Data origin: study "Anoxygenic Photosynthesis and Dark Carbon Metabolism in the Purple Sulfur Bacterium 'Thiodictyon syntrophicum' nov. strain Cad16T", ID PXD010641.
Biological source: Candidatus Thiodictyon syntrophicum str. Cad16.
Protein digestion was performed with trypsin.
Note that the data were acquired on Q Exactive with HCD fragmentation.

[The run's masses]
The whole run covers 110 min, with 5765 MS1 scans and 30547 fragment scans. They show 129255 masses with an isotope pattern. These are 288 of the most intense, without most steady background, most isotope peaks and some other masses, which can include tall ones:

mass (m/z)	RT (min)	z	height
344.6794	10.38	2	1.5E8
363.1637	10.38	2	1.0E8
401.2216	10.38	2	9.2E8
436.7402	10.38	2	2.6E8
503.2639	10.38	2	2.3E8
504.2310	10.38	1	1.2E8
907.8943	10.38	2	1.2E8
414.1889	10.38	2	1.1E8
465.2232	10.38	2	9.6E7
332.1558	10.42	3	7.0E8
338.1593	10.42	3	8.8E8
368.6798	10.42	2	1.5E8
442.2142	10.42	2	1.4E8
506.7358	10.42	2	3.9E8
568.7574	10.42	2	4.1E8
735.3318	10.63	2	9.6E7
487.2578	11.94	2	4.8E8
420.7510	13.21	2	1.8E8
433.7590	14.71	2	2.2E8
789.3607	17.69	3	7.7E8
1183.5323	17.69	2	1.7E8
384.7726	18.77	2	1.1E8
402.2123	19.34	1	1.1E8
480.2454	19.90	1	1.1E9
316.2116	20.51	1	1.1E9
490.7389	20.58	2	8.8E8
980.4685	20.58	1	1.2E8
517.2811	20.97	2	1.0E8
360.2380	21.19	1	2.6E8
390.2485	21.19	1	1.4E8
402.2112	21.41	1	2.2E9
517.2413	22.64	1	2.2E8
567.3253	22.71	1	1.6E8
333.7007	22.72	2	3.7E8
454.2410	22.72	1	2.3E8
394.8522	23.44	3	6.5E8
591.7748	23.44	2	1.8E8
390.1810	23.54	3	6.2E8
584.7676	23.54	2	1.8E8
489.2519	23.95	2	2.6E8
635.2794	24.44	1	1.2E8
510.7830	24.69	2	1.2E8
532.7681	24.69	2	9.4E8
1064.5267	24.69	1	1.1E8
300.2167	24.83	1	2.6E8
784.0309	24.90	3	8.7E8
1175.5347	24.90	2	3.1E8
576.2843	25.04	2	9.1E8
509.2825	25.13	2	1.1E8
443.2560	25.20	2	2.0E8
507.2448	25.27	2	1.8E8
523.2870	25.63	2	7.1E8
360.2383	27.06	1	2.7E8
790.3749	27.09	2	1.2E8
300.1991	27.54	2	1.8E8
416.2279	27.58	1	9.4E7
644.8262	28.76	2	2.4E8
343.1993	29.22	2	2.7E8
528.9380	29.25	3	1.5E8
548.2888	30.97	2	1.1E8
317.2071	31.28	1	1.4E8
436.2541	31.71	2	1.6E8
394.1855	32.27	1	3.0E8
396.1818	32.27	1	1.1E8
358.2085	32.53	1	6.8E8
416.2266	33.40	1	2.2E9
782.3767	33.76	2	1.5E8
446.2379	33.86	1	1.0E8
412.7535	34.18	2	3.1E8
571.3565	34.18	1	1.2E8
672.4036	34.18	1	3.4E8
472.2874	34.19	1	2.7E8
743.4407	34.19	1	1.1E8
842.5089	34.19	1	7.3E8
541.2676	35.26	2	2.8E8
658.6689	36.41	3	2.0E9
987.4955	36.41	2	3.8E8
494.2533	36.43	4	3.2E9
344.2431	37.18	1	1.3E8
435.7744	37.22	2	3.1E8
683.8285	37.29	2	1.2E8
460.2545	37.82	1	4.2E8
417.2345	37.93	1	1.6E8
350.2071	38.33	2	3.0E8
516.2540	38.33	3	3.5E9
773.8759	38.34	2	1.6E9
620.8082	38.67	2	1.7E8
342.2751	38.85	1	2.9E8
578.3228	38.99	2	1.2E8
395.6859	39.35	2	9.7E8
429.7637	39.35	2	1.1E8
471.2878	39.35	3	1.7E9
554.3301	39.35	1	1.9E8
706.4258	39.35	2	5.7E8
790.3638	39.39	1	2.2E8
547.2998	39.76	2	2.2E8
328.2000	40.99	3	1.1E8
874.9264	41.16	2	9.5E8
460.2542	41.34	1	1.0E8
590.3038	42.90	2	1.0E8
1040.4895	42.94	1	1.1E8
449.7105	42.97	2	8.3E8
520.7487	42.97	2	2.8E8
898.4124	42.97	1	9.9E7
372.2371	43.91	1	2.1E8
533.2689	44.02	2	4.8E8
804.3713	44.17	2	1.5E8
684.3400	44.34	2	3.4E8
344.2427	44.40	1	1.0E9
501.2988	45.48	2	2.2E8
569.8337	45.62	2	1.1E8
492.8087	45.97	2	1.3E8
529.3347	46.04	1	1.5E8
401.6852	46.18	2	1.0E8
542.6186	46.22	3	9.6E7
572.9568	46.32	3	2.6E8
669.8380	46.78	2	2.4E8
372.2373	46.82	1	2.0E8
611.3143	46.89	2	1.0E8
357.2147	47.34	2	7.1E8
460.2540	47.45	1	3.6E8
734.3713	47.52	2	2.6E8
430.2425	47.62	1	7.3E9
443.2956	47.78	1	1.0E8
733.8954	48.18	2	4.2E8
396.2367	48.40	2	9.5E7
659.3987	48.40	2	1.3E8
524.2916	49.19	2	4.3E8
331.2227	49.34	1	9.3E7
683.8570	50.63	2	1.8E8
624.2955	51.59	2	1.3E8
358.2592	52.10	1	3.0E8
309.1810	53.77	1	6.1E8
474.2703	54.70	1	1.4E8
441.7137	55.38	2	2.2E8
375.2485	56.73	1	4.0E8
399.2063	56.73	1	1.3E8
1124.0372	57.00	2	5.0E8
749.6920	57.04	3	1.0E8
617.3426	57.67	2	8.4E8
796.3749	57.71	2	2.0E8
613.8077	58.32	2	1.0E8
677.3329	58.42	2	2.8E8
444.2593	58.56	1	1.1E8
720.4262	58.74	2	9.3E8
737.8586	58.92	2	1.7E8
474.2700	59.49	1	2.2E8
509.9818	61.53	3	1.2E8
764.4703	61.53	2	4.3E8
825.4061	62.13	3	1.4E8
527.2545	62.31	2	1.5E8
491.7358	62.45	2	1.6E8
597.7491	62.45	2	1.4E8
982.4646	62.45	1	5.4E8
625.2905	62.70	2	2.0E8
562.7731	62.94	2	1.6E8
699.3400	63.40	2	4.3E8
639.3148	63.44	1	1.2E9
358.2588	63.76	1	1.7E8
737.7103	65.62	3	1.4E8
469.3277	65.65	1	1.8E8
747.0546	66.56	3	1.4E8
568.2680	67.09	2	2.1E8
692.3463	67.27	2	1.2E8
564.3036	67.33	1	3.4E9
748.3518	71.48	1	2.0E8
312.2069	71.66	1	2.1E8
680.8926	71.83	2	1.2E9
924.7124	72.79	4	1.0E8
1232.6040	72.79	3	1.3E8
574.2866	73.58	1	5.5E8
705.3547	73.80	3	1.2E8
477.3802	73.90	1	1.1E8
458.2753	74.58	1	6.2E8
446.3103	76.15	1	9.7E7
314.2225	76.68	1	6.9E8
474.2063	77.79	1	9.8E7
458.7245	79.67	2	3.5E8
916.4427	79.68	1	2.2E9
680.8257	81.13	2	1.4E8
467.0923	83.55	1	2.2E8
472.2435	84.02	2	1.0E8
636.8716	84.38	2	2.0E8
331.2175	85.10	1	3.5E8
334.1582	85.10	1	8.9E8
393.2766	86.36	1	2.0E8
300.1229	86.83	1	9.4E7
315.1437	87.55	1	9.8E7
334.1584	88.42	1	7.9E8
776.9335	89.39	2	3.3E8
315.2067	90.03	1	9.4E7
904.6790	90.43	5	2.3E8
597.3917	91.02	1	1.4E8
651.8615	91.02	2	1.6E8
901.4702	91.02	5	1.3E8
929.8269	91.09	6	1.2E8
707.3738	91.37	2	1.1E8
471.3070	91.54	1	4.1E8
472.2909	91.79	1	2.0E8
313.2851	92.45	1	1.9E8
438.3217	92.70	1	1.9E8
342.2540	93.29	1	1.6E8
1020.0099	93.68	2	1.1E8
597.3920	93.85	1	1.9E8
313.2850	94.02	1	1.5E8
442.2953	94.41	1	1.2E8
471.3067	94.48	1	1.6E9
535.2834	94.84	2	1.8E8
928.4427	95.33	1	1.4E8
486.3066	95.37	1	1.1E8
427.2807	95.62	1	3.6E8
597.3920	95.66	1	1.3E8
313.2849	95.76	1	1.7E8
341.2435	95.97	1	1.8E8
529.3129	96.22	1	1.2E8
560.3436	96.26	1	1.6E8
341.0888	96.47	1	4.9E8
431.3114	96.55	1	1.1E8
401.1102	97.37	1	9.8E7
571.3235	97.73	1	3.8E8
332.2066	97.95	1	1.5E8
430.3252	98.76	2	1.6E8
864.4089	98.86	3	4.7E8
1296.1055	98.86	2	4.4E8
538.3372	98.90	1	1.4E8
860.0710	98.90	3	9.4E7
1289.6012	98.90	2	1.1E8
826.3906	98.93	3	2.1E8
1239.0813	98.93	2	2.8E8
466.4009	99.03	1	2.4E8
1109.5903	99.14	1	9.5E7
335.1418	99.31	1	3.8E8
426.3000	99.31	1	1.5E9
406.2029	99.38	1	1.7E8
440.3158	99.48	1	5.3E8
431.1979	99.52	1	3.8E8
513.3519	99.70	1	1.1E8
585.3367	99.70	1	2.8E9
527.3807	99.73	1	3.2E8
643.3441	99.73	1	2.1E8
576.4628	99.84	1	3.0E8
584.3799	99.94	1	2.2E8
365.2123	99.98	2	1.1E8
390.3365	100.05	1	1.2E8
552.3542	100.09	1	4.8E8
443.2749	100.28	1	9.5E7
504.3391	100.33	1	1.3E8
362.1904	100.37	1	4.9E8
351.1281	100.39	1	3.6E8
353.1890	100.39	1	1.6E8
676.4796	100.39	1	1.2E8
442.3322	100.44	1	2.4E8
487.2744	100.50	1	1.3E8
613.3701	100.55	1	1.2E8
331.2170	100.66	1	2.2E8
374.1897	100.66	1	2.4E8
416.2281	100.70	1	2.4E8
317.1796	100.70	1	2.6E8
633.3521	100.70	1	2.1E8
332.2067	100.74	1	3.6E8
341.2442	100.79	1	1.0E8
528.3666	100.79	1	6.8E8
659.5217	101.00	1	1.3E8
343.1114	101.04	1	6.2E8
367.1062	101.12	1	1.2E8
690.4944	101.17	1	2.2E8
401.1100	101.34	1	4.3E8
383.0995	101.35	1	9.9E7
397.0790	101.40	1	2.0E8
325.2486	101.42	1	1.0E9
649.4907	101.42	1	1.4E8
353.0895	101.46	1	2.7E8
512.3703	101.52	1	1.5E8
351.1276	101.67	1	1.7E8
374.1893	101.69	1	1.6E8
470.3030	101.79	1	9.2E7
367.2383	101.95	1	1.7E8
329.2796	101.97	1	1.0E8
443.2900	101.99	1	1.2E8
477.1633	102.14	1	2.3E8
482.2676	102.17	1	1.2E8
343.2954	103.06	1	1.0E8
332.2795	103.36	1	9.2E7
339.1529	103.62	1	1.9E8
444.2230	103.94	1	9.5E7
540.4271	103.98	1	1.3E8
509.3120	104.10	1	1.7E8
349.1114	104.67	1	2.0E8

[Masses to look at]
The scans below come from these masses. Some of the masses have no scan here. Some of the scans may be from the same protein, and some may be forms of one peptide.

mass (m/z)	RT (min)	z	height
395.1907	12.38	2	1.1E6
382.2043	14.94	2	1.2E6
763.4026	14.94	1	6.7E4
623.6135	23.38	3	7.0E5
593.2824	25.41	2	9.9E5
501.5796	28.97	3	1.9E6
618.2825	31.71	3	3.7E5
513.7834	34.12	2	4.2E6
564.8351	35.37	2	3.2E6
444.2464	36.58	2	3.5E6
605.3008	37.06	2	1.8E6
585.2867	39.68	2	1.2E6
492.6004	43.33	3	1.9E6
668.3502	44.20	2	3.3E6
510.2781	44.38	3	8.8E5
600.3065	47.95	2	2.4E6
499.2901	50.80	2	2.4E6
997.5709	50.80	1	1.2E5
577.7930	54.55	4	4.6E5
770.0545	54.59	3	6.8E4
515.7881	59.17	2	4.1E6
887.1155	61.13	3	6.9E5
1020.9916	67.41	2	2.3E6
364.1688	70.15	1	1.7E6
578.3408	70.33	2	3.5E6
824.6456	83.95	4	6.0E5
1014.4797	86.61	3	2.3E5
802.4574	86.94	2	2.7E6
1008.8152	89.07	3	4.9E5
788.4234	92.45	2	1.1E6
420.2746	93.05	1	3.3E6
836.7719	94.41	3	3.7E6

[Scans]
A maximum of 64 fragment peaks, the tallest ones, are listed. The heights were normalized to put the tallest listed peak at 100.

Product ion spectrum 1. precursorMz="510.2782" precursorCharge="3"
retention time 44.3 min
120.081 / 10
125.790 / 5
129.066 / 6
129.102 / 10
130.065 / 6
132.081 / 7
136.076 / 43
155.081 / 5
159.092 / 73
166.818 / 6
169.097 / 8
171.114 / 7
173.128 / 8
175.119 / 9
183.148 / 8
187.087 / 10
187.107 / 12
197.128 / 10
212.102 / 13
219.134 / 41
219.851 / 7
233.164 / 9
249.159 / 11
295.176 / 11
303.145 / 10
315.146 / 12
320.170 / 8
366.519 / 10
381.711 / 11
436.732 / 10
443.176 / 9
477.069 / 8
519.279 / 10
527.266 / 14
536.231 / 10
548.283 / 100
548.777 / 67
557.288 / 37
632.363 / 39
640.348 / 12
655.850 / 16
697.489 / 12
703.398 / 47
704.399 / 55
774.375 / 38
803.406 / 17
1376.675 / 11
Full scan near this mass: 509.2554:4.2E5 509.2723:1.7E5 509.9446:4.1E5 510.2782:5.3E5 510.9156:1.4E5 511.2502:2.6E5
Best hit: YRIDPEKPNPVTV isolated at M+1
Estimated probability: 0.85
Could also be: something unlisted, probability 0.15
Protein: Pyruvate dehydrogenase E1 component (THSYN_01165, A0A2K8U295, Candidatus Thiodictyon)
Labelled peaks: 136.076: imm Y | 219.134: y2 | 303.145: b2-NH3 | 320.170: b2 | 548.283: b4 | 548.777: b9-NH3++ | 557.288: b9++ | 774.375: b6

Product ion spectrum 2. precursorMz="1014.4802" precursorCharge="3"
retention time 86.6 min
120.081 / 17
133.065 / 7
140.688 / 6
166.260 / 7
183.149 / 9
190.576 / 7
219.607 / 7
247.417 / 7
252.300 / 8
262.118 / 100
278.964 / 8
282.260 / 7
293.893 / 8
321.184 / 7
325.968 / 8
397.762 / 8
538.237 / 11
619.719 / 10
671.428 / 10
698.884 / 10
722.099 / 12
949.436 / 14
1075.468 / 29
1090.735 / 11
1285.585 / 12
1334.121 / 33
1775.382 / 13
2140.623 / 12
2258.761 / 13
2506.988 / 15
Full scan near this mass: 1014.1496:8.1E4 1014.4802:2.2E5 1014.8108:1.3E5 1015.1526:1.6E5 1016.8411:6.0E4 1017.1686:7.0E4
Best hit: FNIPLSDDQLDATPFYKPPVDSEEM[+15.9949]R isolated at M+1
Estimated probability: 0.35
Could also be: FNIPLSDDQ[+0.9840]LDATPFYKPPVDSEEM[+15.9949]R, probability 0.25; something unlisted, probability 0.40
A deamidated peptide is hard to tell from a heavier isotope of the unmodified one.
Protein: Pyruvate dehydrogenase E1 component (THSYN_01165, A0A2K8U295, Candidatus Thiodictyon), if the peptide is right
Labelled peaks (best match): 120.081: imm F | 262.118: b2 | 538.237: y9++ | 949.436: y16++ | 1075.468: y9

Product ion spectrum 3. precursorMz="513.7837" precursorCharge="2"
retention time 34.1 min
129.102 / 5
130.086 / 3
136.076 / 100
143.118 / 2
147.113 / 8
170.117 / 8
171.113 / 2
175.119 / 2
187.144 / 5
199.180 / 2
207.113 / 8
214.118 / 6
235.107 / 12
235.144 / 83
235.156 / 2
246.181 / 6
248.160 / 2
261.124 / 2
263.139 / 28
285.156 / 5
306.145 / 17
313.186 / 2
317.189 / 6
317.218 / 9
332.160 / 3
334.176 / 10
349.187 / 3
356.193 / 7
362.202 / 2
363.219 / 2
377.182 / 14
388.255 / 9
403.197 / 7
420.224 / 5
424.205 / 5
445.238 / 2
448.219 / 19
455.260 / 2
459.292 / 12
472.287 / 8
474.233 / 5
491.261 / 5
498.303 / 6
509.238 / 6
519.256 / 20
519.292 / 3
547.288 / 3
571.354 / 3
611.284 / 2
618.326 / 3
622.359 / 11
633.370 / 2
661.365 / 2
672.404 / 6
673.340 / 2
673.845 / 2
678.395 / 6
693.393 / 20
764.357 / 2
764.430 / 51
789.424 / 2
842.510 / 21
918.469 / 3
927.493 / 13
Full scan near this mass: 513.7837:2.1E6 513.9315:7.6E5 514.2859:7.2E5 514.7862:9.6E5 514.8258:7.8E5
Best hit: VYAAYAAAVK
Estimated probability: 0.99
Could also be: none
Protein: Pyruvate dehydrogenase E1 component (THSYN_01165, A0A2K8U295, Candidatus Thiodictyon)
Labelled peaks: 129.102: y1-H2O | 130.086: y1-NH3 | 136.076: imm Y | 143.118: int. AV-CO | 147.113: y1 | 171.113: int. AV | 207.113: int. YA-CO | 214.118: int. AAA | 235.107: int. YA | 235.144: a2 | 246.181: y2 | 263.139: b2 | 306.145: int. YAA | 313.186: int. AAAV | 317.218: y3 | 334.176: b3 | 377.182: int. AAYA | 388.255: y4 | 459.292: y5 | 622.359: y6 | 693.393: y7 | 764.430: y8 | 927.493: y9

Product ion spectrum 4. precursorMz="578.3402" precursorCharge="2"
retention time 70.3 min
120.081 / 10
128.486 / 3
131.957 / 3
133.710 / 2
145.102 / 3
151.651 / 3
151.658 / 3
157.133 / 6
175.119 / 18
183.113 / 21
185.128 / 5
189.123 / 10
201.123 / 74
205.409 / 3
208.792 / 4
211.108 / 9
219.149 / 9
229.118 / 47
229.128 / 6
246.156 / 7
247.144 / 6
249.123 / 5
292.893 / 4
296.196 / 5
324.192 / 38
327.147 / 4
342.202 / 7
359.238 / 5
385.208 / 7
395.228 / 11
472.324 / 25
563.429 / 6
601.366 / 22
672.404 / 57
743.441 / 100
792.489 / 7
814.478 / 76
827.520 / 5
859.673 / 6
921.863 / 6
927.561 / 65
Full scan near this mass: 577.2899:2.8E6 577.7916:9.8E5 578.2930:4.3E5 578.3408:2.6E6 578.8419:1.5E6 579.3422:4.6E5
Best hit: EVLAAAELLAR
Estimated probability: 0.99
Could also be: none
Protein: Pyruvate dehydrogenase E1 component (THSYN_01165, A0A2K8U295, Candidatus Thiodictyon)
Labelled peaks: 157.133: int. LA-CO | 175.119: y1 | 185.128: int. LA | 201.123: a2 | 211.108: b2-H2O | 229.118: b2 | 229.128: y2-NH3 | 246.156: y2 | 324.192: b3-H2O | 342.202: b3 | 359.238: y3 | 385.208: int. AAEL | 395.228: b4-H2O | 472.324: y4 | 601.366: y5 | 672.404: y6 | 743.441: y7 | 814.478: y8 | 927.561: y9

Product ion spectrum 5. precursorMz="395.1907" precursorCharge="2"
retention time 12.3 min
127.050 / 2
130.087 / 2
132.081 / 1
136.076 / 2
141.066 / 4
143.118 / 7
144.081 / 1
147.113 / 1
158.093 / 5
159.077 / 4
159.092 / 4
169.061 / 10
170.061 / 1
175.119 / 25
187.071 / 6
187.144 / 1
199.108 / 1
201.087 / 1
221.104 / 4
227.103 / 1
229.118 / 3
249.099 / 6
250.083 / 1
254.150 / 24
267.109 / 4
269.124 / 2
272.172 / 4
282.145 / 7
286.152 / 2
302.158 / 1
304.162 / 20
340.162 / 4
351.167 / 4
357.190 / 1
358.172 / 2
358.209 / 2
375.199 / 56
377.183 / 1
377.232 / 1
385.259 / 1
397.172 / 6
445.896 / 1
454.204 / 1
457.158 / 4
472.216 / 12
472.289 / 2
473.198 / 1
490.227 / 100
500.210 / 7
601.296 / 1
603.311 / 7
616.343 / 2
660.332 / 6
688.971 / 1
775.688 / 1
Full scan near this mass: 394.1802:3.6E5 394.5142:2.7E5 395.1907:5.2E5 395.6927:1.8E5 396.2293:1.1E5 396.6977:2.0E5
Best hit: EGIDAER
Estimated probability: 0.98
Could also be: none
Protein: Pyruvate dehydrogenase E1 component (THSYN_01165, A0A2K8U295, Candidatus Thiodictyon)
Labelled peaks: 158.093: y1-NH3 | 159.077: a2 | 169.061: b2-H2O | 175.119: y1 | 187.071: b2 | 201.087: int. AE | 229.118: int. ID | 282.145: b3-H2O | 286.152: y2-H2O | 302.158: y5++ | 304.162: y2 | 357.190: y3-H2O | 358.172: y3-NH3 | 375.199: y3 | 397.172: b4-H2O | 472.216: y4-H2O | 473.198: y4-NH3 | 490.227: y4 | 603.311: y5 | 660.332: y6

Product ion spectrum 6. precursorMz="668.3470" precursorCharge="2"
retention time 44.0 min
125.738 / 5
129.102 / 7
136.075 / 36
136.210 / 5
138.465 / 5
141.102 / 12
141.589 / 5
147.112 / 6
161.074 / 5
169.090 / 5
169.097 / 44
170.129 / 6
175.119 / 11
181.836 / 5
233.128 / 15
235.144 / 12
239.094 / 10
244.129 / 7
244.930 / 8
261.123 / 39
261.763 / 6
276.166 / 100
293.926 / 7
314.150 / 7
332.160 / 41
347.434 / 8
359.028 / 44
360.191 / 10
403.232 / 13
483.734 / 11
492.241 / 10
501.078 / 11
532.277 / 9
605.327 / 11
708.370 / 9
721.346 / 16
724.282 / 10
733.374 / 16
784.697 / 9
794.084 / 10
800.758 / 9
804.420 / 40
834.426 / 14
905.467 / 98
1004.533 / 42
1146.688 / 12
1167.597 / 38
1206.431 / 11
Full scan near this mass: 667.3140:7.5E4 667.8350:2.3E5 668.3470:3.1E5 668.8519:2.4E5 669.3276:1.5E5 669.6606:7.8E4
Best hit: APYVTAQLTDTR
Estimated probability: 0.99
Could also be: none
Protein: Pyruvate dehydrogenase E1 component (THSYN_01165, A0A2K8U295, Candidatus Thiodictyon)
Labelled peaks: 136.075: imm Y | 141.102: a2 | 169.097: b2 | 175.119: y1 | 233.128: int. PY-CO | 261.123: int. PY | 276.166: y2 | 314.150: b3-H2O | 332.160: b3 | 360.191: int. PYV | 492.241: y4 | 532.277: b5 | 605.327: y5 | 804.420: y7 | 905.467: y8 | 1004.533: y9 | 1167.597: y10

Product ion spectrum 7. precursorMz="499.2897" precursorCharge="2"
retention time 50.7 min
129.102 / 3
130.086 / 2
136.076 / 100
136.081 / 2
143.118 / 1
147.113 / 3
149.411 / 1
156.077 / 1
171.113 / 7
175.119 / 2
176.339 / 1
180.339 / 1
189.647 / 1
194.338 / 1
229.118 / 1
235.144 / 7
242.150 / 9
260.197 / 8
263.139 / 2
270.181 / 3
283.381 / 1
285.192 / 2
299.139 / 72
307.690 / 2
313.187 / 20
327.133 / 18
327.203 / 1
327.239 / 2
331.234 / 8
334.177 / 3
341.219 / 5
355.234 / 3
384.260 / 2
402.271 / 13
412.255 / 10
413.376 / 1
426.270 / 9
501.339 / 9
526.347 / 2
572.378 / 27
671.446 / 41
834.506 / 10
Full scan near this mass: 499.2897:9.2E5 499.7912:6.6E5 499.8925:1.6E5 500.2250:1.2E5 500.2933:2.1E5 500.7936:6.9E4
Best hit: YYVAVAALK
Estimated probability: 0.99
Could also be: none
Protein: Pyruvate dehydrogenase E1 component (THSYN_01165, A0A2K8U295, Candidatus Thiodictyon)
Labelled peaks: 129.102: y1-H2O | 130.086: y1-NH3 | 136.076: imm Y | 143.118: int. VA-CO | 147.113: y1 | 171.113: int. VA | 235.144: int. YV-CO | 242.150: int. AVA | 260.197: y2 | 263.139: int. YV | 270.181: int. VAV | 299.139: a2 | 313.187: int. AVAA | 327.133: b2 | 331.234: y3 | 334.177: int. YVA | 341.219: int. VAVA | 355.234: int. VAAL | 384.260: y4-H2O | 402.271: y4 | 501.339: y5 | 572.378: y6 | 671.446: y7 | 834.506: y8

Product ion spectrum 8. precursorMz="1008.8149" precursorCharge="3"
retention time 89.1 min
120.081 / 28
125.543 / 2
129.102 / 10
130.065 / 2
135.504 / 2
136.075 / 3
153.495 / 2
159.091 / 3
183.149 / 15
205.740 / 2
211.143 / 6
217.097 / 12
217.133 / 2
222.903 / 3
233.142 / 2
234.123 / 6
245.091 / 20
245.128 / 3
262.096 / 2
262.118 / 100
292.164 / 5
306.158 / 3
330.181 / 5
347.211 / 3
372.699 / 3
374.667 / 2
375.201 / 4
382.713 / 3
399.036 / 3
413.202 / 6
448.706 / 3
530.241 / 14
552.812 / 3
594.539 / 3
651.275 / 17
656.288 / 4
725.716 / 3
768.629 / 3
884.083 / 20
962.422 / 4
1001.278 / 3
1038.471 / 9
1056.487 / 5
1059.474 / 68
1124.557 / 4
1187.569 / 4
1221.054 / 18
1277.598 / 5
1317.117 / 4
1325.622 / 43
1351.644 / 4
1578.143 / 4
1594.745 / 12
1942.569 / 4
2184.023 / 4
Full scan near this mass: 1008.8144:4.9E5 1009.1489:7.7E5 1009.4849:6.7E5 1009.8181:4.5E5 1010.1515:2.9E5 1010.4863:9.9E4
Best hit: FNIPLSDDQLDATPFYKPPVDSEEMR
Estimated probability: 0.90
Could also be: none
Protein: Pyruvate dehydrogenase E1 component (THSYN_01165, A0A2K8U295, Candidatus Thiodictyon)
Labelled peaks: 120.081: imm F | 136.075: imm Y | 183.149: int. IP-CO | 211.143: int. IP | 217.133: int. PF-CO | 234.123: a2 | 245.091: b2-NH3 | 245.128: int. PF | 262.118: b2 | 292.164: int. YK | 306.158: y2 | 375.201: b3 | 413.202: int. PLSD | 530.241: y9++ | 651.275: y5 | 656.288: int. PLSDDQ | 884.083: y23+++ | 962.422: y8 | 1059.474: y9 | 1187.569: y10 | 1325.622: y23++ | 1594.745: y13

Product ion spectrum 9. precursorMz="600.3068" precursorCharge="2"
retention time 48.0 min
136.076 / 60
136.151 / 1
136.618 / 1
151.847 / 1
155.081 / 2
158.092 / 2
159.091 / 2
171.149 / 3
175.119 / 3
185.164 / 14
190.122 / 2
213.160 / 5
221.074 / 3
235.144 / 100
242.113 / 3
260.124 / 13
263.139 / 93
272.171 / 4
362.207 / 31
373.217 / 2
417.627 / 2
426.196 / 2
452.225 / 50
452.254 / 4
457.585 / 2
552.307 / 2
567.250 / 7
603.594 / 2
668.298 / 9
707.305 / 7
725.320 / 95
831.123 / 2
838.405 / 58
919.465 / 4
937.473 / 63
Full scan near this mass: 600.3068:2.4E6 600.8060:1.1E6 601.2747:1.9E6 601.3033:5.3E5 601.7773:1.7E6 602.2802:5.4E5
Best hit: YVVLGTDGYGR
Estimated probability: 0.99
Could also be: none
Protein: Pyruvate dehydrogenase E1 component (THSYN_01165, A0A2K8U295, Candidatus Thiodictyon)
Labelled peaks: 136.076: imm Y | 158.092: y1-NH3 | 175.119: y1 | 185.164: int. VL-CO | 213.160: int. VL | 235.144: a2 | 263.139: b2 | 362.207: b3 | 452.225: y4 | 567.250: y5 | 668.298: y6 | 707.305: y7-H2O | 725.320: y7 | 838.405: y8 | 919.465: y9-H2O | 937.473: y9

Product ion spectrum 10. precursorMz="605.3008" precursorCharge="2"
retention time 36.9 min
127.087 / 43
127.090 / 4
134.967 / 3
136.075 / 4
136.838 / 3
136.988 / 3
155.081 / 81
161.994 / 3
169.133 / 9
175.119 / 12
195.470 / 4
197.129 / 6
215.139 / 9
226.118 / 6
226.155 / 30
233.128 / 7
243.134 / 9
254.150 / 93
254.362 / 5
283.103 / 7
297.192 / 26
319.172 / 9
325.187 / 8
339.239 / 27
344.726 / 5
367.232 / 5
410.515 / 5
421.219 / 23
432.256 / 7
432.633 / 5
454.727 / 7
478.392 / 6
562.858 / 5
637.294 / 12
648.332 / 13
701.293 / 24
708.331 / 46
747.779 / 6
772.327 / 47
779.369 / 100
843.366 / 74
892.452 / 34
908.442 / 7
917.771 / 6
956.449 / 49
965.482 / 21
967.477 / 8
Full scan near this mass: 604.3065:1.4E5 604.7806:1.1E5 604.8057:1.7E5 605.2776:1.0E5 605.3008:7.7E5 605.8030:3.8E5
Best hit: GPVIAATDYM[+15.9949]R
Estimated probability: 0.99
Could also be: none
Protein: Pyruvate dehydrogenase E1 component (THSYN_01165, A0A2K8U295, Candidatus Thiodictyon)
Labelled peaks: 127.087: a2 | 136.075: imm Y | 155.081: b2 | 169.133: int. PV-CO | 175.119: y1 | 197.129: int. PV | 226.155: a3 | 254.150: b3 | 339.239: a4 | 367.232: b4 | 421.219: y3-CH4SO | 637.294: y5-CH4SO | 701.293: y5 | 708.331: y6-CH4SO | 772.327: y6 | 779.369: y7-CH4SO | 843.366: y7 | 892.452: y8-CH4SO | 956.449: y8

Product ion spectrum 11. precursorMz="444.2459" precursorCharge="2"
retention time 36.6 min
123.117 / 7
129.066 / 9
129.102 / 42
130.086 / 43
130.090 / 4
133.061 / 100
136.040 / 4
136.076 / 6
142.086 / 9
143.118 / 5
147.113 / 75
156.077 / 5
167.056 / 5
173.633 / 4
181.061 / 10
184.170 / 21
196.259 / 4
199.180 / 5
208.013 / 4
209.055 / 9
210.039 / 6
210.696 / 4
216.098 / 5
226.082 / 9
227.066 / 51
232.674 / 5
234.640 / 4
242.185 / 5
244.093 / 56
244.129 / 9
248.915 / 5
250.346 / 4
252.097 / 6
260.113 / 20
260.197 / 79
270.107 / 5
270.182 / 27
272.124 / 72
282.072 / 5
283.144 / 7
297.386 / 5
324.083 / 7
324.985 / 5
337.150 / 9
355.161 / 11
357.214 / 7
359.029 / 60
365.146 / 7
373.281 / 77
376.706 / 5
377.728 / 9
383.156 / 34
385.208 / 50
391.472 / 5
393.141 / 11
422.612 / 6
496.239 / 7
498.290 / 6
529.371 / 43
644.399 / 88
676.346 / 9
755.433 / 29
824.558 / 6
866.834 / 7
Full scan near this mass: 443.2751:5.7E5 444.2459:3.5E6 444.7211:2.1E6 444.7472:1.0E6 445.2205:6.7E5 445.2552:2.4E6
Best hit: DQDGVLLK
Estimated probability: 0.99
Could also be: none
Protein: Pyruvate dehydrogenase E1 component (THSYN_01165, A0A2K8U295, Candidatus Thiodictyon)
Labelled peaks: 129.102: y1-H2O | 130.086: y1-NH3 | 147.113: y1 | 216.098: a2 | 226.082: b2-H2O | 227.066: b2-NH3 | 242.185: y2-H2O | 244.093: b2 | 260.197: y2 | 270.182: int. GVL | 272.124: int. DGV | 373.281: y3 | 377.728: y7-H2O++ | 385.208: int. DGVL | 529.371: y5 | 644.399: y6 | 755.433: y7-NH3

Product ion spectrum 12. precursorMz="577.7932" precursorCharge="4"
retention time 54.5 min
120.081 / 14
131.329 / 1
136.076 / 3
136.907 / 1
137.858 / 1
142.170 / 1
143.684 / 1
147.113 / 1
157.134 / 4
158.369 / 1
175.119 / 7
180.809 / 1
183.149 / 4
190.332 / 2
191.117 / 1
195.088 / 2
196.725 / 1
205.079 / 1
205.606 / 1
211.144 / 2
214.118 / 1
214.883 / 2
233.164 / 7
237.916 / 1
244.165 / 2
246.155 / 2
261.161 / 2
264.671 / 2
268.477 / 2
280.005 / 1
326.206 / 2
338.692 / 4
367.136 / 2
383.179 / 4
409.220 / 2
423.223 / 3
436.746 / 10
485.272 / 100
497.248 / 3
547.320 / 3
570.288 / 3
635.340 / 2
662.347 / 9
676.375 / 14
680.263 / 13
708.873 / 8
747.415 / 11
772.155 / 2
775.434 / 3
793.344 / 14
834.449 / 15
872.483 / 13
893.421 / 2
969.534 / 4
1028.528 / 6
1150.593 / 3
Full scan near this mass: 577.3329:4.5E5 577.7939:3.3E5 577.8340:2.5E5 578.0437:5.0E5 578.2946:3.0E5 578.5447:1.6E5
Best hit: TPDHGGDLVFIQGHSAPGIYAR
Estimated probability: 0.99
Could also be: none
Protein: Pyruvate dehydrogenase E1 component (THSYN_01165, A0A2K8U295, Candidatus Thiodictyon)
Labelled peaks: 120.081: imm F | 136.076: imm Y | 175.119: y1 | 246.155: y2 | 338.692: y6++ | 367.136: int. DHGG | 409.220: y3 | 570.288: y11-NH3++ | 635.340: y12++ | 676.375: y6 | 680.263: b7 | 708.873: y13++ | 747.415: y7 | 793.344: b8 | 834.449: y8 | 1028.528: y10
Probable co-eluting peptide: AIPPIDTTIGR (2+, m/z 577.33): 547.320: y5 | 662.347: y6 | 775.434: y7 | 872.483: y8 | 969.534: y9

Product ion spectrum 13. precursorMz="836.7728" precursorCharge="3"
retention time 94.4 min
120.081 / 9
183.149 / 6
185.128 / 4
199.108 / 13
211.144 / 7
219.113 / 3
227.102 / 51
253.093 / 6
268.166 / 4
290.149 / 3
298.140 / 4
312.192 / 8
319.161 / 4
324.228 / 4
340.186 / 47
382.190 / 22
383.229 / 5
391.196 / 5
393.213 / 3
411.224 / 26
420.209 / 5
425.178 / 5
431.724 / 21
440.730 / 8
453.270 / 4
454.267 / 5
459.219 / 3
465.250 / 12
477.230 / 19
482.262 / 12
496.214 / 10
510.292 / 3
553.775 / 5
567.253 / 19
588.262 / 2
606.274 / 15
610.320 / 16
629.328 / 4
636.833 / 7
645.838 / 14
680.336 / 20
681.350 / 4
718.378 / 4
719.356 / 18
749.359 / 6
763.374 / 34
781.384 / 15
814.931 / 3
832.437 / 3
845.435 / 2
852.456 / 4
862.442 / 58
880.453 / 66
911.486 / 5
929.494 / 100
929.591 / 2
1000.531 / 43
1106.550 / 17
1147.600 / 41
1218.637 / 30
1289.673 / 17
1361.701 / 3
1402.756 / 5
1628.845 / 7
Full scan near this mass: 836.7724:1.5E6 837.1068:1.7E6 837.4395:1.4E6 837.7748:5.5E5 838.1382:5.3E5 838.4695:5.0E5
Best hit: HDTAAALTVPELAAFAPLLEGTGDK
Estimated probability: 0.99
Could also be: none
Protein: Pyruvate dehydrogenase E1 component (THSYN_01165, A0A2K8U295, Candidatus Thiodictyon)
Labelled peaks: 120.081: imm F | 183.149: int. PL-CO | 185.128: int. AL | 199.108: int. PE-CO | 211.144: int. PL | 219.113: int. AF | 227.102: int. PE | 253.093: b2 | 290.149: int. AAF | 319.161: y3 | 324.228: int. PLL | 340.186: int. PEL | 382.190: b8-H2O++ | 391.196: b8++ | 411.224: int. PELA | 420.209: y4 | 425.178: b4 | 431.724: b9-H2O++ | 440.730: b9++ | 453.270: int. PLLE | 459.219: y5-H2O | 465.250: y9++ | 477.230: y5 | 482.262: int. PELAA | 496.214: b5 | 510.292: int. PLLEG | 553.775: b11++ | 567.253: b6 | 588.262: y6-H2O | 606.274: y6 | 610.320: b12++ | 629.328: int. PELAAF | 636.833: b13-H2O++ | 645.838: b13++ | 680.336: b7 | 681.350: b14++ | 719.356: y7 | 763.374: b8-H2O | 781.384: b8 | 814.931: y16++ | 832.437: y8 | 852.456: a9 | 862.442: b9-H2O | 880.453: b9 | 911.486: y9-H2O | 929.494: y9 | 1000.531: y10 | 1106.550: b11 | 1147.600: y11 | 1218.637: y12 | 1289.673: y13 | 1361.701: b14 | 1402.756: y14 | 1628.845: y16

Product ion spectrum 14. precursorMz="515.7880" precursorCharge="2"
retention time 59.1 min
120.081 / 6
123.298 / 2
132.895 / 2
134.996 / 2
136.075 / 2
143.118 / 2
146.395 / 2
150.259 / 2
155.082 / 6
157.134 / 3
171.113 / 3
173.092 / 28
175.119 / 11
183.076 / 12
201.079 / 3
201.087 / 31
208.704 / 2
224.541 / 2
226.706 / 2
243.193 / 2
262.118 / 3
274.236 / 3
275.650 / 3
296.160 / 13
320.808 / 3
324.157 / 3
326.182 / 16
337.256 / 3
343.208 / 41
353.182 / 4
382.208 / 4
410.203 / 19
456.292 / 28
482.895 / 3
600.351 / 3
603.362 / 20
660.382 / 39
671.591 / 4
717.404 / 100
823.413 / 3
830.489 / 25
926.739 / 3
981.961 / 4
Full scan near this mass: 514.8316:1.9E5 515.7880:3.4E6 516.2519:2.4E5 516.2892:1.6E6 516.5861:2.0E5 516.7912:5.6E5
Best hit: EALGGFLPAR
Estimated probability: 0.99
Could also be: none
Protein: Pyruvate dehydrogenase E1 component (THSYN_01165, A0A2K8U295, Candidatus Thiodictyon)
Labelled peaks: 120.081: imm F | 143.118: int. LG-CO | 171.113: int. LG | 173.092: a2 | 175.119: y1 | 183.076: b2-H2O | 201.087: b2 | 262.118: int. GGF | 296.160: b3-H2O | 326.182: y3-NH3 | 343.208: y3 | 353.182: b4-H2O | 410.203: b5-H2O | 456.292: y4 | 603.362: y5 | 660.382: y6 | 717.404: y7 | 830.489: y8

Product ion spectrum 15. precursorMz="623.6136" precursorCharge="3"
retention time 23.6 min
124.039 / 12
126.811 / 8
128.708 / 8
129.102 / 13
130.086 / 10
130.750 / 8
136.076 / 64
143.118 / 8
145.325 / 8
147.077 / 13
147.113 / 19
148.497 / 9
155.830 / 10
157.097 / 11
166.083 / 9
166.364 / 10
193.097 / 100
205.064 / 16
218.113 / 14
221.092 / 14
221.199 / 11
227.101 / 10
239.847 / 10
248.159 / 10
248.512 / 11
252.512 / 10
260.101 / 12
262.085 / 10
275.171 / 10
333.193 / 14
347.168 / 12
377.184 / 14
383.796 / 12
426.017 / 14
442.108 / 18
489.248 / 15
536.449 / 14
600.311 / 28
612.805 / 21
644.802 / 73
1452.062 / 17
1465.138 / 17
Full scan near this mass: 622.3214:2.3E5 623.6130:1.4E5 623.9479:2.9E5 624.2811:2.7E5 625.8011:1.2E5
Best hit: GYGM[+15.9949]GVAGEGM[+15.9949]NITHSQK
Estimated probability: 0.90
Could also be: none
Protein: Pyruvate dehydrogenase E1 component (THSYN_01165, A0A2K8U295, Candidatus Thiodictyon)
Labelled peaks: 129.102: y1-H2O | 130.086: y1-NH3 | 136.076: imm Y | 147.113: y1 | 157.097: int. GV | 193.097: a2 | 205.064: int. GM[+15.9949] | 221.092: b2 | 260.101: b3-H2O | 262.085: int. M[+15.9949]N | 275.171: y2 | 600.311: y5 | 612.805: y12-CH4SO++ | 644.802: y12++

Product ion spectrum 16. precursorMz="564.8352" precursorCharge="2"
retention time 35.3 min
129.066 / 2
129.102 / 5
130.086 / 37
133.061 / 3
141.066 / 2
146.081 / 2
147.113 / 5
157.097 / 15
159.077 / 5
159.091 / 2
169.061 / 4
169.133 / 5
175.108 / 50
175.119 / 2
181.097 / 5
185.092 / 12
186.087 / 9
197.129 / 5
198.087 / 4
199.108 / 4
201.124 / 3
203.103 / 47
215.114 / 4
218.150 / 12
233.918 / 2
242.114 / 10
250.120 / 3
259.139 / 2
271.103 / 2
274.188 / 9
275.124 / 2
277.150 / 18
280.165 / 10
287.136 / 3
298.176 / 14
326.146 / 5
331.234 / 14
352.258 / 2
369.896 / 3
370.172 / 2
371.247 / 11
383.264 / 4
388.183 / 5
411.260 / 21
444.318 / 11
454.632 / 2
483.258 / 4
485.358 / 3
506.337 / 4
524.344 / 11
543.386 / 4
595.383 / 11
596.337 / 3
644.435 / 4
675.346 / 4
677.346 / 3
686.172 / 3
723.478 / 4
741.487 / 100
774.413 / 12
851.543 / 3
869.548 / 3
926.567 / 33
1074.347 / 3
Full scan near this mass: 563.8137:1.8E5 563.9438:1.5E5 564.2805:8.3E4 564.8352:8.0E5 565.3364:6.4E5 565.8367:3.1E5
Best hit: TTGQPTVILAK
Estimated probability: 0.99
Could also be: none
Protein: Pyruvate dehydrogenase E1 component (THSYN_01165, A0A2K8U295, Candidatus Thiodictyon)
Labelled peaks: 129.102: y1-H2O | 130.086: y1-NH3 | 141.066: int. TG-H2O | 147.113: y1 | 159.077: int. TG | 175.108: a2 | 181.097: int. PT-H2O | 185.092: b2-H2O | 186.087: int. GQ | 199.108: int. PT | 201.124: y2-NH3 | 203.103: b2 | 218.150: y2 | 242.114: b3-H2O | 280.165: int. PTV-H2O | 287.136: int. TGQ | 298.176: int. PTV | 331.234: y3 | 370.172: b4-H2O | 371.247: y7++ | 388.183: b4 | 411.260: int. PTVI | 444.318: y4 | 524.344: int. PTVIL | 543.386: y5 | 595.383: int. PTVILA | 644.435: y6 | 723.478: y7-H2O | 741.487: y7 | 851.543: y8-H2O | 869.548: y8 | 926.567: y9

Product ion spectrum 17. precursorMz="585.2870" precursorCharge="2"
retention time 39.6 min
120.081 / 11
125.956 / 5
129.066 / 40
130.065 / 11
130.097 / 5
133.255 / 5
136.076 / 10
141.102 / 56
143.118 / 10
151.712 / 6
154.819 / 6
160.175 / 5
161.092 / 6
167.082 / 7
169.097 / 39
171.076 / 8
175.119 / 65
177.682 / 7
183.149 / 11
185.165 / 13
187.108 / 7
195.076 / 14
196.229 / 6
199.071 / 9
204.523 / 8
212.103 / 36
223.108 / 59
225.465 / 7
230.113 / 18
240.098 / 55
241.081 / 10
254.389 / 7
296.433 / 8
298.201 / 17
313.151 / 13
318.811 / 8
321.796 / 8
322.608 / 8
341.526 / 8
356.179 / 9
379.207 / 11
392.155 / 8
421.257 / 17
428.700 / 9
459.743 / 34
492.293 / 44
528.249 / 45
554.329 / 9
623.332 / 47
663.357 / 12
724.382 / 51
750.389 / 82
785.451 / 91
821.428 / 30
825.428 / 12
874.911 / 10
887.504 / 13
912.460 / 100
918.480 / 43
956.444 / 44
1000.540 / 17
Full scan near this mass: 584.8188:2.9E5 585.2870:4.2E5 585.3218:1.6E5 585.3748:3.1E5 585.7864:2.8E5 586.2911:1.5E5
Best hit: EQSTTMAFVR
Estimated probability: 0.99
Could also be: none
Protein: Pyruvate dehydrogenase E1 component (THSYN_01165, A0A2K8U295, Candidatus Thiodictyon)
Labelled peaks: 120.081: imm F | 175.119: y1 | 230.113: a2 | 240.098: b2-H2O | 241.081: b2-NH3 | 421.257: y3 | 492.293: y4 | 623.332: y5 | 724.382: y6 | 825.428: y7 | 912.460: y8

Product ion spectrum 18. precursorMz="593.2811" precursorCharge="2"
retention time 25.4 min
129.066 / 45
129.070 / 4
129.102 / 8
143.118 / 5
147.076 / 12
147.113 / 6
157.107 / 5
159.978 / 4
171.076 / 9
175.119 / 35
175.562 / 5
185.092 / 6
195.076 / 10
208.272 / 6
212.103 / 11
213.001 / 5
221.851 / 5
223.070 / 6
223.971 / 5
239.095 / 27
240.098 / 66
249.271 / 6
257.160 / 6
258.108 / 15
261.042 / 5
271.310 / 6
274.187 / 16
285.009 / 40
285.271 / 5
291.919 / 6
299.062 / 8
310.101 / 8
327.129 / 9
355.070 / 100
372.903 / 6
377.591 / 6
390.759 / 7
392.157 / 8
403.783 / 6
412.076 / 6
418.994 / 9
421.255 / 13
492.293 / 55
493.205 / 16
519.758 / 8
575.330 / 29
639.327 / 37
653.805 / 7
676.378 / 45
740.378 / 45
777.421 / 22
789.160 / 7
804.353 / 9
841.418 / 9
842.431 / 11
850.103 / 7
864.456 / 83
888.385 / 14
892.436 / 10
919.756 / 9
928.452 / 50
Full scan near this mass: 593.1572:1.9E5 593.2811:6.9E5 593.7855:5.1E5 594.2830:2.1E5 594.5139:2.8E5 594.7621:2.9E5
Relative to scan 17, this peptide measures about 15.99 Da heavier. Shared peaks include scan 17's y1, y3 and y4. Moved by the same mass: scan 17's y5 to 639.327, y6 to 740.378, y7 to 841.418, y8 to 928.452.
Best hit: EQSTTM[+15.9949]AFVR
Estimated probability: 0.99
Could also be: none
Protein: Pyruvate dehydrogenase E1 component (THSYN_01165, A0A2K8U295, Candidatus Thiodictyon)
Labelled peaks: 157.107: y1-H2O | 175.119: y1 | 240.098: b2-H2O | 257.160: y2-NH3 | 258.108: b2 | 274.187: y2 | 327.129: b3-H2O | 421.255: y3 | 492.293: y4 | 519.758: y9-H2O++ | 575.330: y5-CH4SO | 639.327: y5 | 676.378: y6-CH4SO | 740.378: y6 | 777.421: y7-CH4SO | 841.418: y7 | 864.456: y8-CH4SO | 928.452: y8

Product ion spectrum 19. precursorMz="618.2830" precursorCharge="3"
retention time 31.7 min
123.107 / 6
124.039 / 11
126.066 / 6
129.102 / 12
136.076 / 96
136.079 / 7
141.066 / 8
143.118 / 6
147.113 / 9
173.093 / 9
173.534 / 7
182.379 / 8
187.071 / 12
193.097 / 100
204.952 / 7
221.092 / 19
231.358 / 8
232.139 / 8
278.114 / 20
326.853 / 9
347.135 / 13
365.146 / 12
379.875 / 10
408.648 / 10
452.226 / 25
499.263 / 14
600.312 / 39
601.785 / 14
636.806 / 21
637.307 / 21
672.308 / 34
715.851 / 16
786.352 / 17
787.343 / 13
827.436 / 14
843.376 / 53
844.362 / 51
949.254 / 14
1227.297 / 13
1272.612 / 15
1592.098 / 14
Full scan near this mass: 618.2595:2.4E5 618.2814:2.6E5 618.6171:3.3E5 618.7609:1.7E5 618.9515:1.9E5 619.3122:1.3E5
Compared with scan 15, the neutral mass is about 15.99 Da lighter. Recurring here: scan 15's b2, y1 and y5. Moved by the same mass, divided by the ion's charge: scan 15's y12++ to 636.806.
Best hit: GYGM[+15.9949]GVAGEGMNITHSQK
Estimated probability: 0.90
Could also be: none
Protein: Pyruvate dehydrogenase E1 component (THSYN_01165, A0A2K8U295, Candidatus Thiodictyon)
Labelled peaks: 129.102: y1-H2O | 136.076: imm Y | 147.113: y1 | 173.093: y3-NH3++ | 187.071: int. GE | 193.097: a2 | 221.092: b2 | 278.114: b3 | 499.263: y4 | 600.312: y5 | 636.806: y12++ | 637.307: y12++ isotope | 827.436: y7 | 1272.612: y12

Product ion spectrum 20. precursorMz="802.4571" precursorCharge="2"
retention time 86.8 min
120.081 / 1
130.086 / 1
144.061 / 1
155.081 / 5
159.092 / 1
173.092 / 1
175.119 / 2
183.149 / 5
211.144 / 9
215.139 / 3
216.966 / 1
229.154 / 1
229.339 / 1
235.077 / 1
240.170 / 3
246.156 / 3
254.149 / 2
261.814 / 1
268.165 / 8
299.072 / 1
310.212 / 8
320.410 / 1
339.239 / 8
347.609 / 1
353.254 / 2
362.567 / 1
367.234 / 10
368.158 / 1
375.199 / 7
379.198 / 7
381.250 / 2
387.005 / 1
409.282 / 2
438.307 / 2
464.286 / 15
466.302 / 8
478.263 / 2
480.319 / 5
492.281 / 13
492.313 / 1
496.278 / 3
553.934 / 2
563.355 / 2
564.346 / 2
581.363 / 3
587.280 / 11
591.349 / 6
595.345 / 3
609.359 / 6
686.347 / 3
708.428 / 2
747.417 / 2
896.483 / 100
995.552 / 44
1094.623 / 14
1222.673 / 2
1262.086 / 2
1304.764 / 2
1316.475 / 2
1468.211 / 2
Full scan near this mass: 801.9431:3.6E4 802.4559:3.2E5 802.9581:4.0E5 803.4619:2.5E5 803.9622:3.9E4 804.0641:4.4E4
Best hit: EIGPLVVPIVPDEAR
Estimated probability: 0.99
Could also be: none
Protein: Pyruvate dehydrogenase E1 component (THSYN_01165, A0A2K8U295, Candidatus Thiodictyon)
Labelled peaks: 155.081: int. GP | 175.119: y1 | 183.149: int. PL-CO | 211.144: int. PL | 215.139: a2 | 246.156: y2 | 268.165: int. IGP | 310.212: int. PLV | 367.234: int. GPLV | 375.199: y3 | 379.198: b4-H2O | 381.250: int. IGPL | 409.282: int. PLVV | 492.281: b5-H2O | 581.363: a6 | 587.280: y5 | 591.349: b6-H2O | 595.345: y11-H2O++ | 609.359: b6 | 686.347: y6 | 708.428: b7 | 896.483: y8 | 995.552: y9 | 1094.623: y10 | 1304.764: y12

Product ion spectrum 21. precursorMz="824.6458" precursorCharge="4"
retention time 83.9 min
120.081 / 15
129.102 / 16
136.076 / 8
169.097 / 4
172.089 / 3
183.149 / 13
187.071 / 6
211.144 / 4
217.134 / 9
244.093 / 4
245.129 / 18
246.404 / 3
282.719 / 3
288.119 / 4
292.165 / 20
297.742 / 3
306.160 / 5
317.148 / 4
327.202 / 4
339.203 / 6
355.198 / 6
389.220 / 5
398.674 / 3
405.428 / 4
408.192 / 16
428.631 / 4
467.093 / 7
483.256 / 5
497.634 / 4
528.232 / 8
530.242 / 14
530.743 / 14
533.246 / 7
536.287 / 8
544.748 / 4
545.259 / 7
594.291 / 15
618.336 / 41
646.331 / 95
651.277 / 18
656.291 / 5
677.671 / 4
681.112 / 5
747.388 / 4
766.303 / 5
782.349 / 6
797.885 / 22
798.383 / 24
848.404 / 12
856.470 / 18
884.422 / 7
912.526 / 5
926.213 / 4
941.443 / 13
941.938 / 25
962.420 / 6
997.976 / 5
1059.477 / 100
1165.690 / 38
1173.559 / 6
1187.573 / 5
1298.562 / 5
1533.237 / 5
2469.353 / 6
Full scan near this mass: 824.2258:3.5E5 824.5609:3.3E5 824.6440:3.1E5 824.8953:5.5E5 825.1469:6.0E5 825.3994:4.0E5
Against scan 8, this peptide measures about 271.13 Da heavier. Recurring here: that scan's y2, y5, y8, y9, y9++ and y10. Shifted by that mass: scan 8's b2 to 533.246 (b4 here), b3 to 646.331 (b5 here).
Best hit: DRFNIPLSDDQLDATPFYKPPVDSEEMR
Estimated probability: 0.99
Could also be: none
Protein: Pyruvate dehydrogenase E1 component (THSYN_01165, A0A2K8U295, Candidatus Thiodictyon)
Labelled peaks: 120.081: imm F | 136.076: imm Y | 183.149: int. IP-CO | 187.071: int. DA | 211.144: int. IP | 217.134: int. PF-CO | 244.093: int. DQ | 245.129: int. PF | 288.119: int. DAT | 292.165: int. YK | 306.160: y2 | 389.220: int. YKP | 408.192: int. PFY | 528.232: int. PLSDD | 530.242: y9++ | 530.743: y9++ isotope | 533.246: b4 | 536.287: int. PFYK | 594.291: y10++ | 618.336: a5 | 646.331: b5 | 651.277: y5 | 656.291: int. PLSDDQ | 766.303: y6 | 797.885: y13++ | 798.383: y13++ isotope | 848.404: y14++ | 856.470: b7 | 941.443: y16++ | 941.938: y16++ isotope | 962.420: y8 | 997.976: y17++ | 1059.477: y9 | 1173.559: b10 | 1187.573: y10

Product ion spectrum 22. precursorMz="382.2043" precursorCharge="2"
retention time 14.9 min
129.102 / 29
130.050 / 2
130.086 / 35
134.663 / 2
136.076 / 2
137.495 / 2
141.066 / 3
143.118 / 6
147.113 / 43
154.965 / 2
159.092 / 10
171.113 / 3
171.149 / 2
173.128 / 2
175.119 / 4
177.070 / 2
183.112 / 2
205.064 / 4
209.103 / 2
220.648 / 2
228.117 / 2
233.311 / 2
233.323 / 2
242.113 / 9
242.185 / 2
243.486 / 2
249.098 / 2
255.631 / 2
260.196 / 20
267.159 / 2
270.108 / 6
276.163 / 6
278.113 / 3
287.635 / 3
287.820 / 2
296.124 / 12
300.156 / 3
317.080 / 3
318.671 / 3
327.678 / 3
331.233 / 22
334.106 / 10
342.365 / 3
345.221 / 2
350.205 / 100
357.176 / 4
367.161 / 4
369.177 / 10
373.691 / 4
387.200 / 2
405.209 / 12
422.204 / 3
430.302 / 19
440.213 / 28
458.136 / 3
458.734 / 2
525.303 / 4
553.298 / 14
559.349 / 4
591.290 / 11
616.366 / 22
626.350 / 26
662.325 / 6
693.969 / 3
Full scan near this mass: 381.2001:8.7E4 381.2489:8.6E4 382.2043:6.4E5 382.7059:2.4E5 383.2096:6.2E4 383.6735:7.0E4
Best hit: M[+15.9949]GEVALK
Estimated probability: 0.99
Could also be: none
Protein: Pyruvate dehydrogenase E1 component (THSYN_01165, A0A2K8U295, Candidatus Thiodictyon)
Labelled peaks: 129.102: y1-H2O | 130.086: y1-NH3 | 141.066: b2-CH4SO | 147.113: y1 | 177.070: a2 | 205.064: b2 | 242.185: y2-H2O | 260.196: y2 | 270.108: b3-CH4SO | 300.156: int. EVA | 331.233: y3 | 334.106: b3 | 350.205: p-CH4SO++ | 357.176: int. GEVA | 369.177: b4-CH4SO | 373.691: p-NH3++ | 430.302: y4 | 440.213: b5-CH4SO | 553.298: b6-CH4SO | 559.349: y5 | 616.366: y6

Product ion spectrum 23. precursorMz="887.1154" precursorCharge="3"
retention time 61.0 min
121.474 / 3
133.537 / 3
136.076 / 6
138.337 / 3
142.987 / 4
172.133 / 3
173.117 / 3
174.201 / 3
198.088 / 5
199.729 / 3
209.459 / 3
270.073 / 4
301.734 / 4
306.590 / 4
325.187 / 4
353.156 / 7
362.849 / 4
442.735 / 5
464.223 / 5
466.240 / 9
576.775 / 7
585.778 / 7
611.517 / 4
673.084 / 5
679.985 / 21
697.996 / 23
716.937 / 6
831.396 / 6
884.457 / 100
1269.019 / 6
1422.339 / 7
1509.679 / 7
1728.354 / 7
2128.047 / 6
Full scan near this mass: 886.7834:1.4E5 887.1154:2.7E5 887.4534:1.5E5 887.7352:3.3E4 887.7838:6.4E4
Best hit: SGAHLPYSANTAYLNTIPVQQQER isolated at M+1
Estimated probability: 0.60
Could also be: something unlisted, probability 0.40
Protein: Pyruvate dehydrogenase E1 component (THSYN_01165, A0A2K8U295, Candidatus Thiodictyon), if the peptide is right
Labelled peaks: 136.076: imm Y | 198.088: b3-H2O | 325.187: int. PVQ | 353.156: b4 | 442.735: y7++ | 466.240: b5 | 576.775: b12-H2O++ | 585.778: b12++ | 831.396: b16++ | 884.457: y7

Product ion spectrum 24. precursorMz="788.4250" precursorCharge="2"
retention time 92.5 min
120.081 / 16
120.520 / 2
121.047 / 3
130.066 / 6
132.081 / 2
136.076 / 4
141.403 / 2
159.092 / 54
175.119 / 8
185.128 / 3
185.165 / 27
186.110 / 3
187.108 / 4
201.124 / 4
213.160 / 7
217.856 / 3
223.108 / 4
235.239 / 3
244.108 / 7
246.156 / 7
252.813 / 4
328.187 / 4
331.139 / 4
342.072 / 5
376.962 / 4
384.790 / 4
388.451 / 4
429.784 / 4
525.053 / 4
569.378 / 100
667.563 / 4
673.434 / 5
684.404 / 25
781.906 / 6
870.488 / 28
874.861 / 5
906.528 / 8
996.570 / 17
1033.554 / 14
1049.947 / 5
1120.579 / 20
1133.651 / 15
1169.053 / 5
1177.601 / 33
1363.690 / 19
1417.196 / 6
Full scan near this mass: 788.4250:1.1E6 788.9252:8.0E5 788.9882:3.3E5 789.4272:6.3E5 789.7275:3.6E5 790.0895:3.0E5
Best hit: VIWGSYWDPLIAR
Estimated probability: 0.90
Could also be: none
Protein: Pyruvate dehydrogenase E1 component (THSYN_01165, A0A2K8U295, Candidatus Thiodictyon)
Labelled peaks: 136.076: imm Y | 159.092: imm W | 175.119: y1 | 185.128: int. IA | 185.165: a2 | 213.160: b2 | 244.108: int. WG | 246.156: y2 | 331.139: int. WGS | 569.378: y5 | 684.404: y6 | 870.488: y7 | 1033.554: y8 | 1120.579: y9 | 1177.601: y10 | 1363.690: y11

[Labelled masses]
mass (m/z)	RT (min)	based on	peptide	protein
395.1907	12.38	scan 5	EGIDAER	Pyruvate dehydrogenase E1 component (A0A2K8U295)
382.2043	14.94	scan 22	M[+15.9949]GEVALK	Pyruvate dehydrogenase E1 component (A0A2K8U295)
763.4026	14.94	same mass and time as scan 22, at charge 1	M[+15.9949]GEVALK	Pyruvate dehydrogenase E1 component (A0A2K8U295)
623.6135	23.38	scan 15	GYGM[+15.9949]GVAGEGM[+15.9949]NITHSQK	Pyruvate dehydrogenase E1 component (A0A2K8U295)
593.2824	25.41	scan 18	EQSTTM[+15.9949]AFVR	Pyruvate dehydrogenase E1 component (A0A2K8U295)
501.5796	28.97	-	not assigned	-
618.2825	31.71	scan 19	GYGM[+15.9949]GVAGEGMNITHSQK	Pyruvate dehydrogenase E1 component (A0A2K8U295)
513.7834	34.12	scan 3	VYAAYAAAVK	Pyruvate dehydrogenase E1 component (A0A2K8U295)
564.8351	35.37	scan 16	TTGQPTVILAK	Pyruvate dehydrogenase E1 component (A0A2K8U295)
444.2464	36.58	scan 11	DQDGVLLK	Pyruvate dehydrogenase E1 component (A0A2K8U295)
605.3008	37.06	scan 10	GPVIAATDYM[+15.9949]R	Pyruvate dehydrogenase E1 component (A0A2K8U295)
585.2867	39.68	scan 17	EQSTTMAFVR	Pyruvate dehydrogenase E1 component (A0A2K8U295)
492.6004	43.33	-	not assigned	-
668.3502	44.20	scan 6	APYVTAQLTDTR	Pyruvate dehydrogenase E1 component (A0A2K8U295)
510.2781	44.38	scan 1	YRIDPEKPNPVTV isolated at M+1	Pyruvate dehydrogenase E1 component (A0A2K8U295)
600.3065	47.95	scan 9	YVVLGTDGYGR	Pyruvate dehydrogenase E1 component (A0A2K8U295)
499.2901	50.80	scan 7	YYVAVAALK	Pyruvate dehydrogenase E1 component (A0A2K8U295)
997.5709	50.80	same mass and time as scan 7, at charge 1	YYVAVAALK	Pyruvate dehydrogenase E1 component (A0A2K8U295)
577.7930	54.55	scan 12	TPDHGGDLVFIQGHSAPGIYAR	Pyruvate dehydrogenase E1 component (A0A2K8U295)
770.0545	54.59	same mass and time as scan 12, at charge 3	TPDHGGDLVFIQGHSAPGIYAR	Pyruvate dehydrogenase E1 component (A0A2K8U295)
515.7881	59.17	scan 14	EALGGFLPAR	Pyruvate dehydrogenase E1 component (A0A2K8U295)
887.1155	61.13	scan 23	SGAHLPYSANTAYLNTIPVQQQER isolated at M+1 (uncertain)	Pyruvate dehydrogenase E1 component (A0A2K8U295), if the peptide is right
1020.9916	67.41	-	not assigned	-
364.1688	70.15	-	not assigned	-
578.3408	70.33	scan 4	EVLAAAELLAR	Pyruvate dehydrogenase E1 component (A0A2K8U295)
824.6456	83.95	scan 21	DRFNIPLSDDQLDATPFYKPPVDSEEMR	Pyruvate dehydrogenase E1 component (A0A2K8U295)
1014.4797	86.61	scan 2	FNIPLSDDQLDATPFYKPPVDSEEM[+15.9949]R isolated at M+1 (only a guess)	Pyruvate dehydrogenase E1 component (A0A2K8U295), if the peptide is right
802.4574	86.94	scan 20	EIGPLVVPIVPDEAR	Pyruvate dehydrogenase E1 component (A0A2K8U295)
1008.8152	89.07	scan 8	FNIPLSDDQLDATPFYKPPVDSEEMR	Pyruvate dehydrogenase E1 component (A0A2K8U295)
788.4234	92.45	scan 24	VIWGSYWDPLIAR	Pyruvate dehydrogenase E1 component (A0A2K8U295)
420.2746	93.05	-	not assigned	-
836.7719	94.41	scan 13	HDTAAALTVPELAAFAPLLEGTGDK	Pyruvate dehydrogenase E1 component (A0A2K8U295)

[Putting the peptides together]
- Scans 1, 3, 4, 5, 6, 7, 8, 9, 10, 11, 12, 13, 14, 15, 16, 17, 18, 19, 20, 21, 22 and 24: 20 peptides of Pyruvate dehydrogenase E1 component (THSYN_01165, A0A2K8U295, Candidatus Thiodictyon). These scans cover residues 127-148, 290-310, 367-387, 391-408, 410-416, 420-447, 454-498, 508-522, 738-748, 768-774, 786-808, 822-832, 848-856 and 876-888 of its 888 residues. Scans 2 and 23 may belong here too.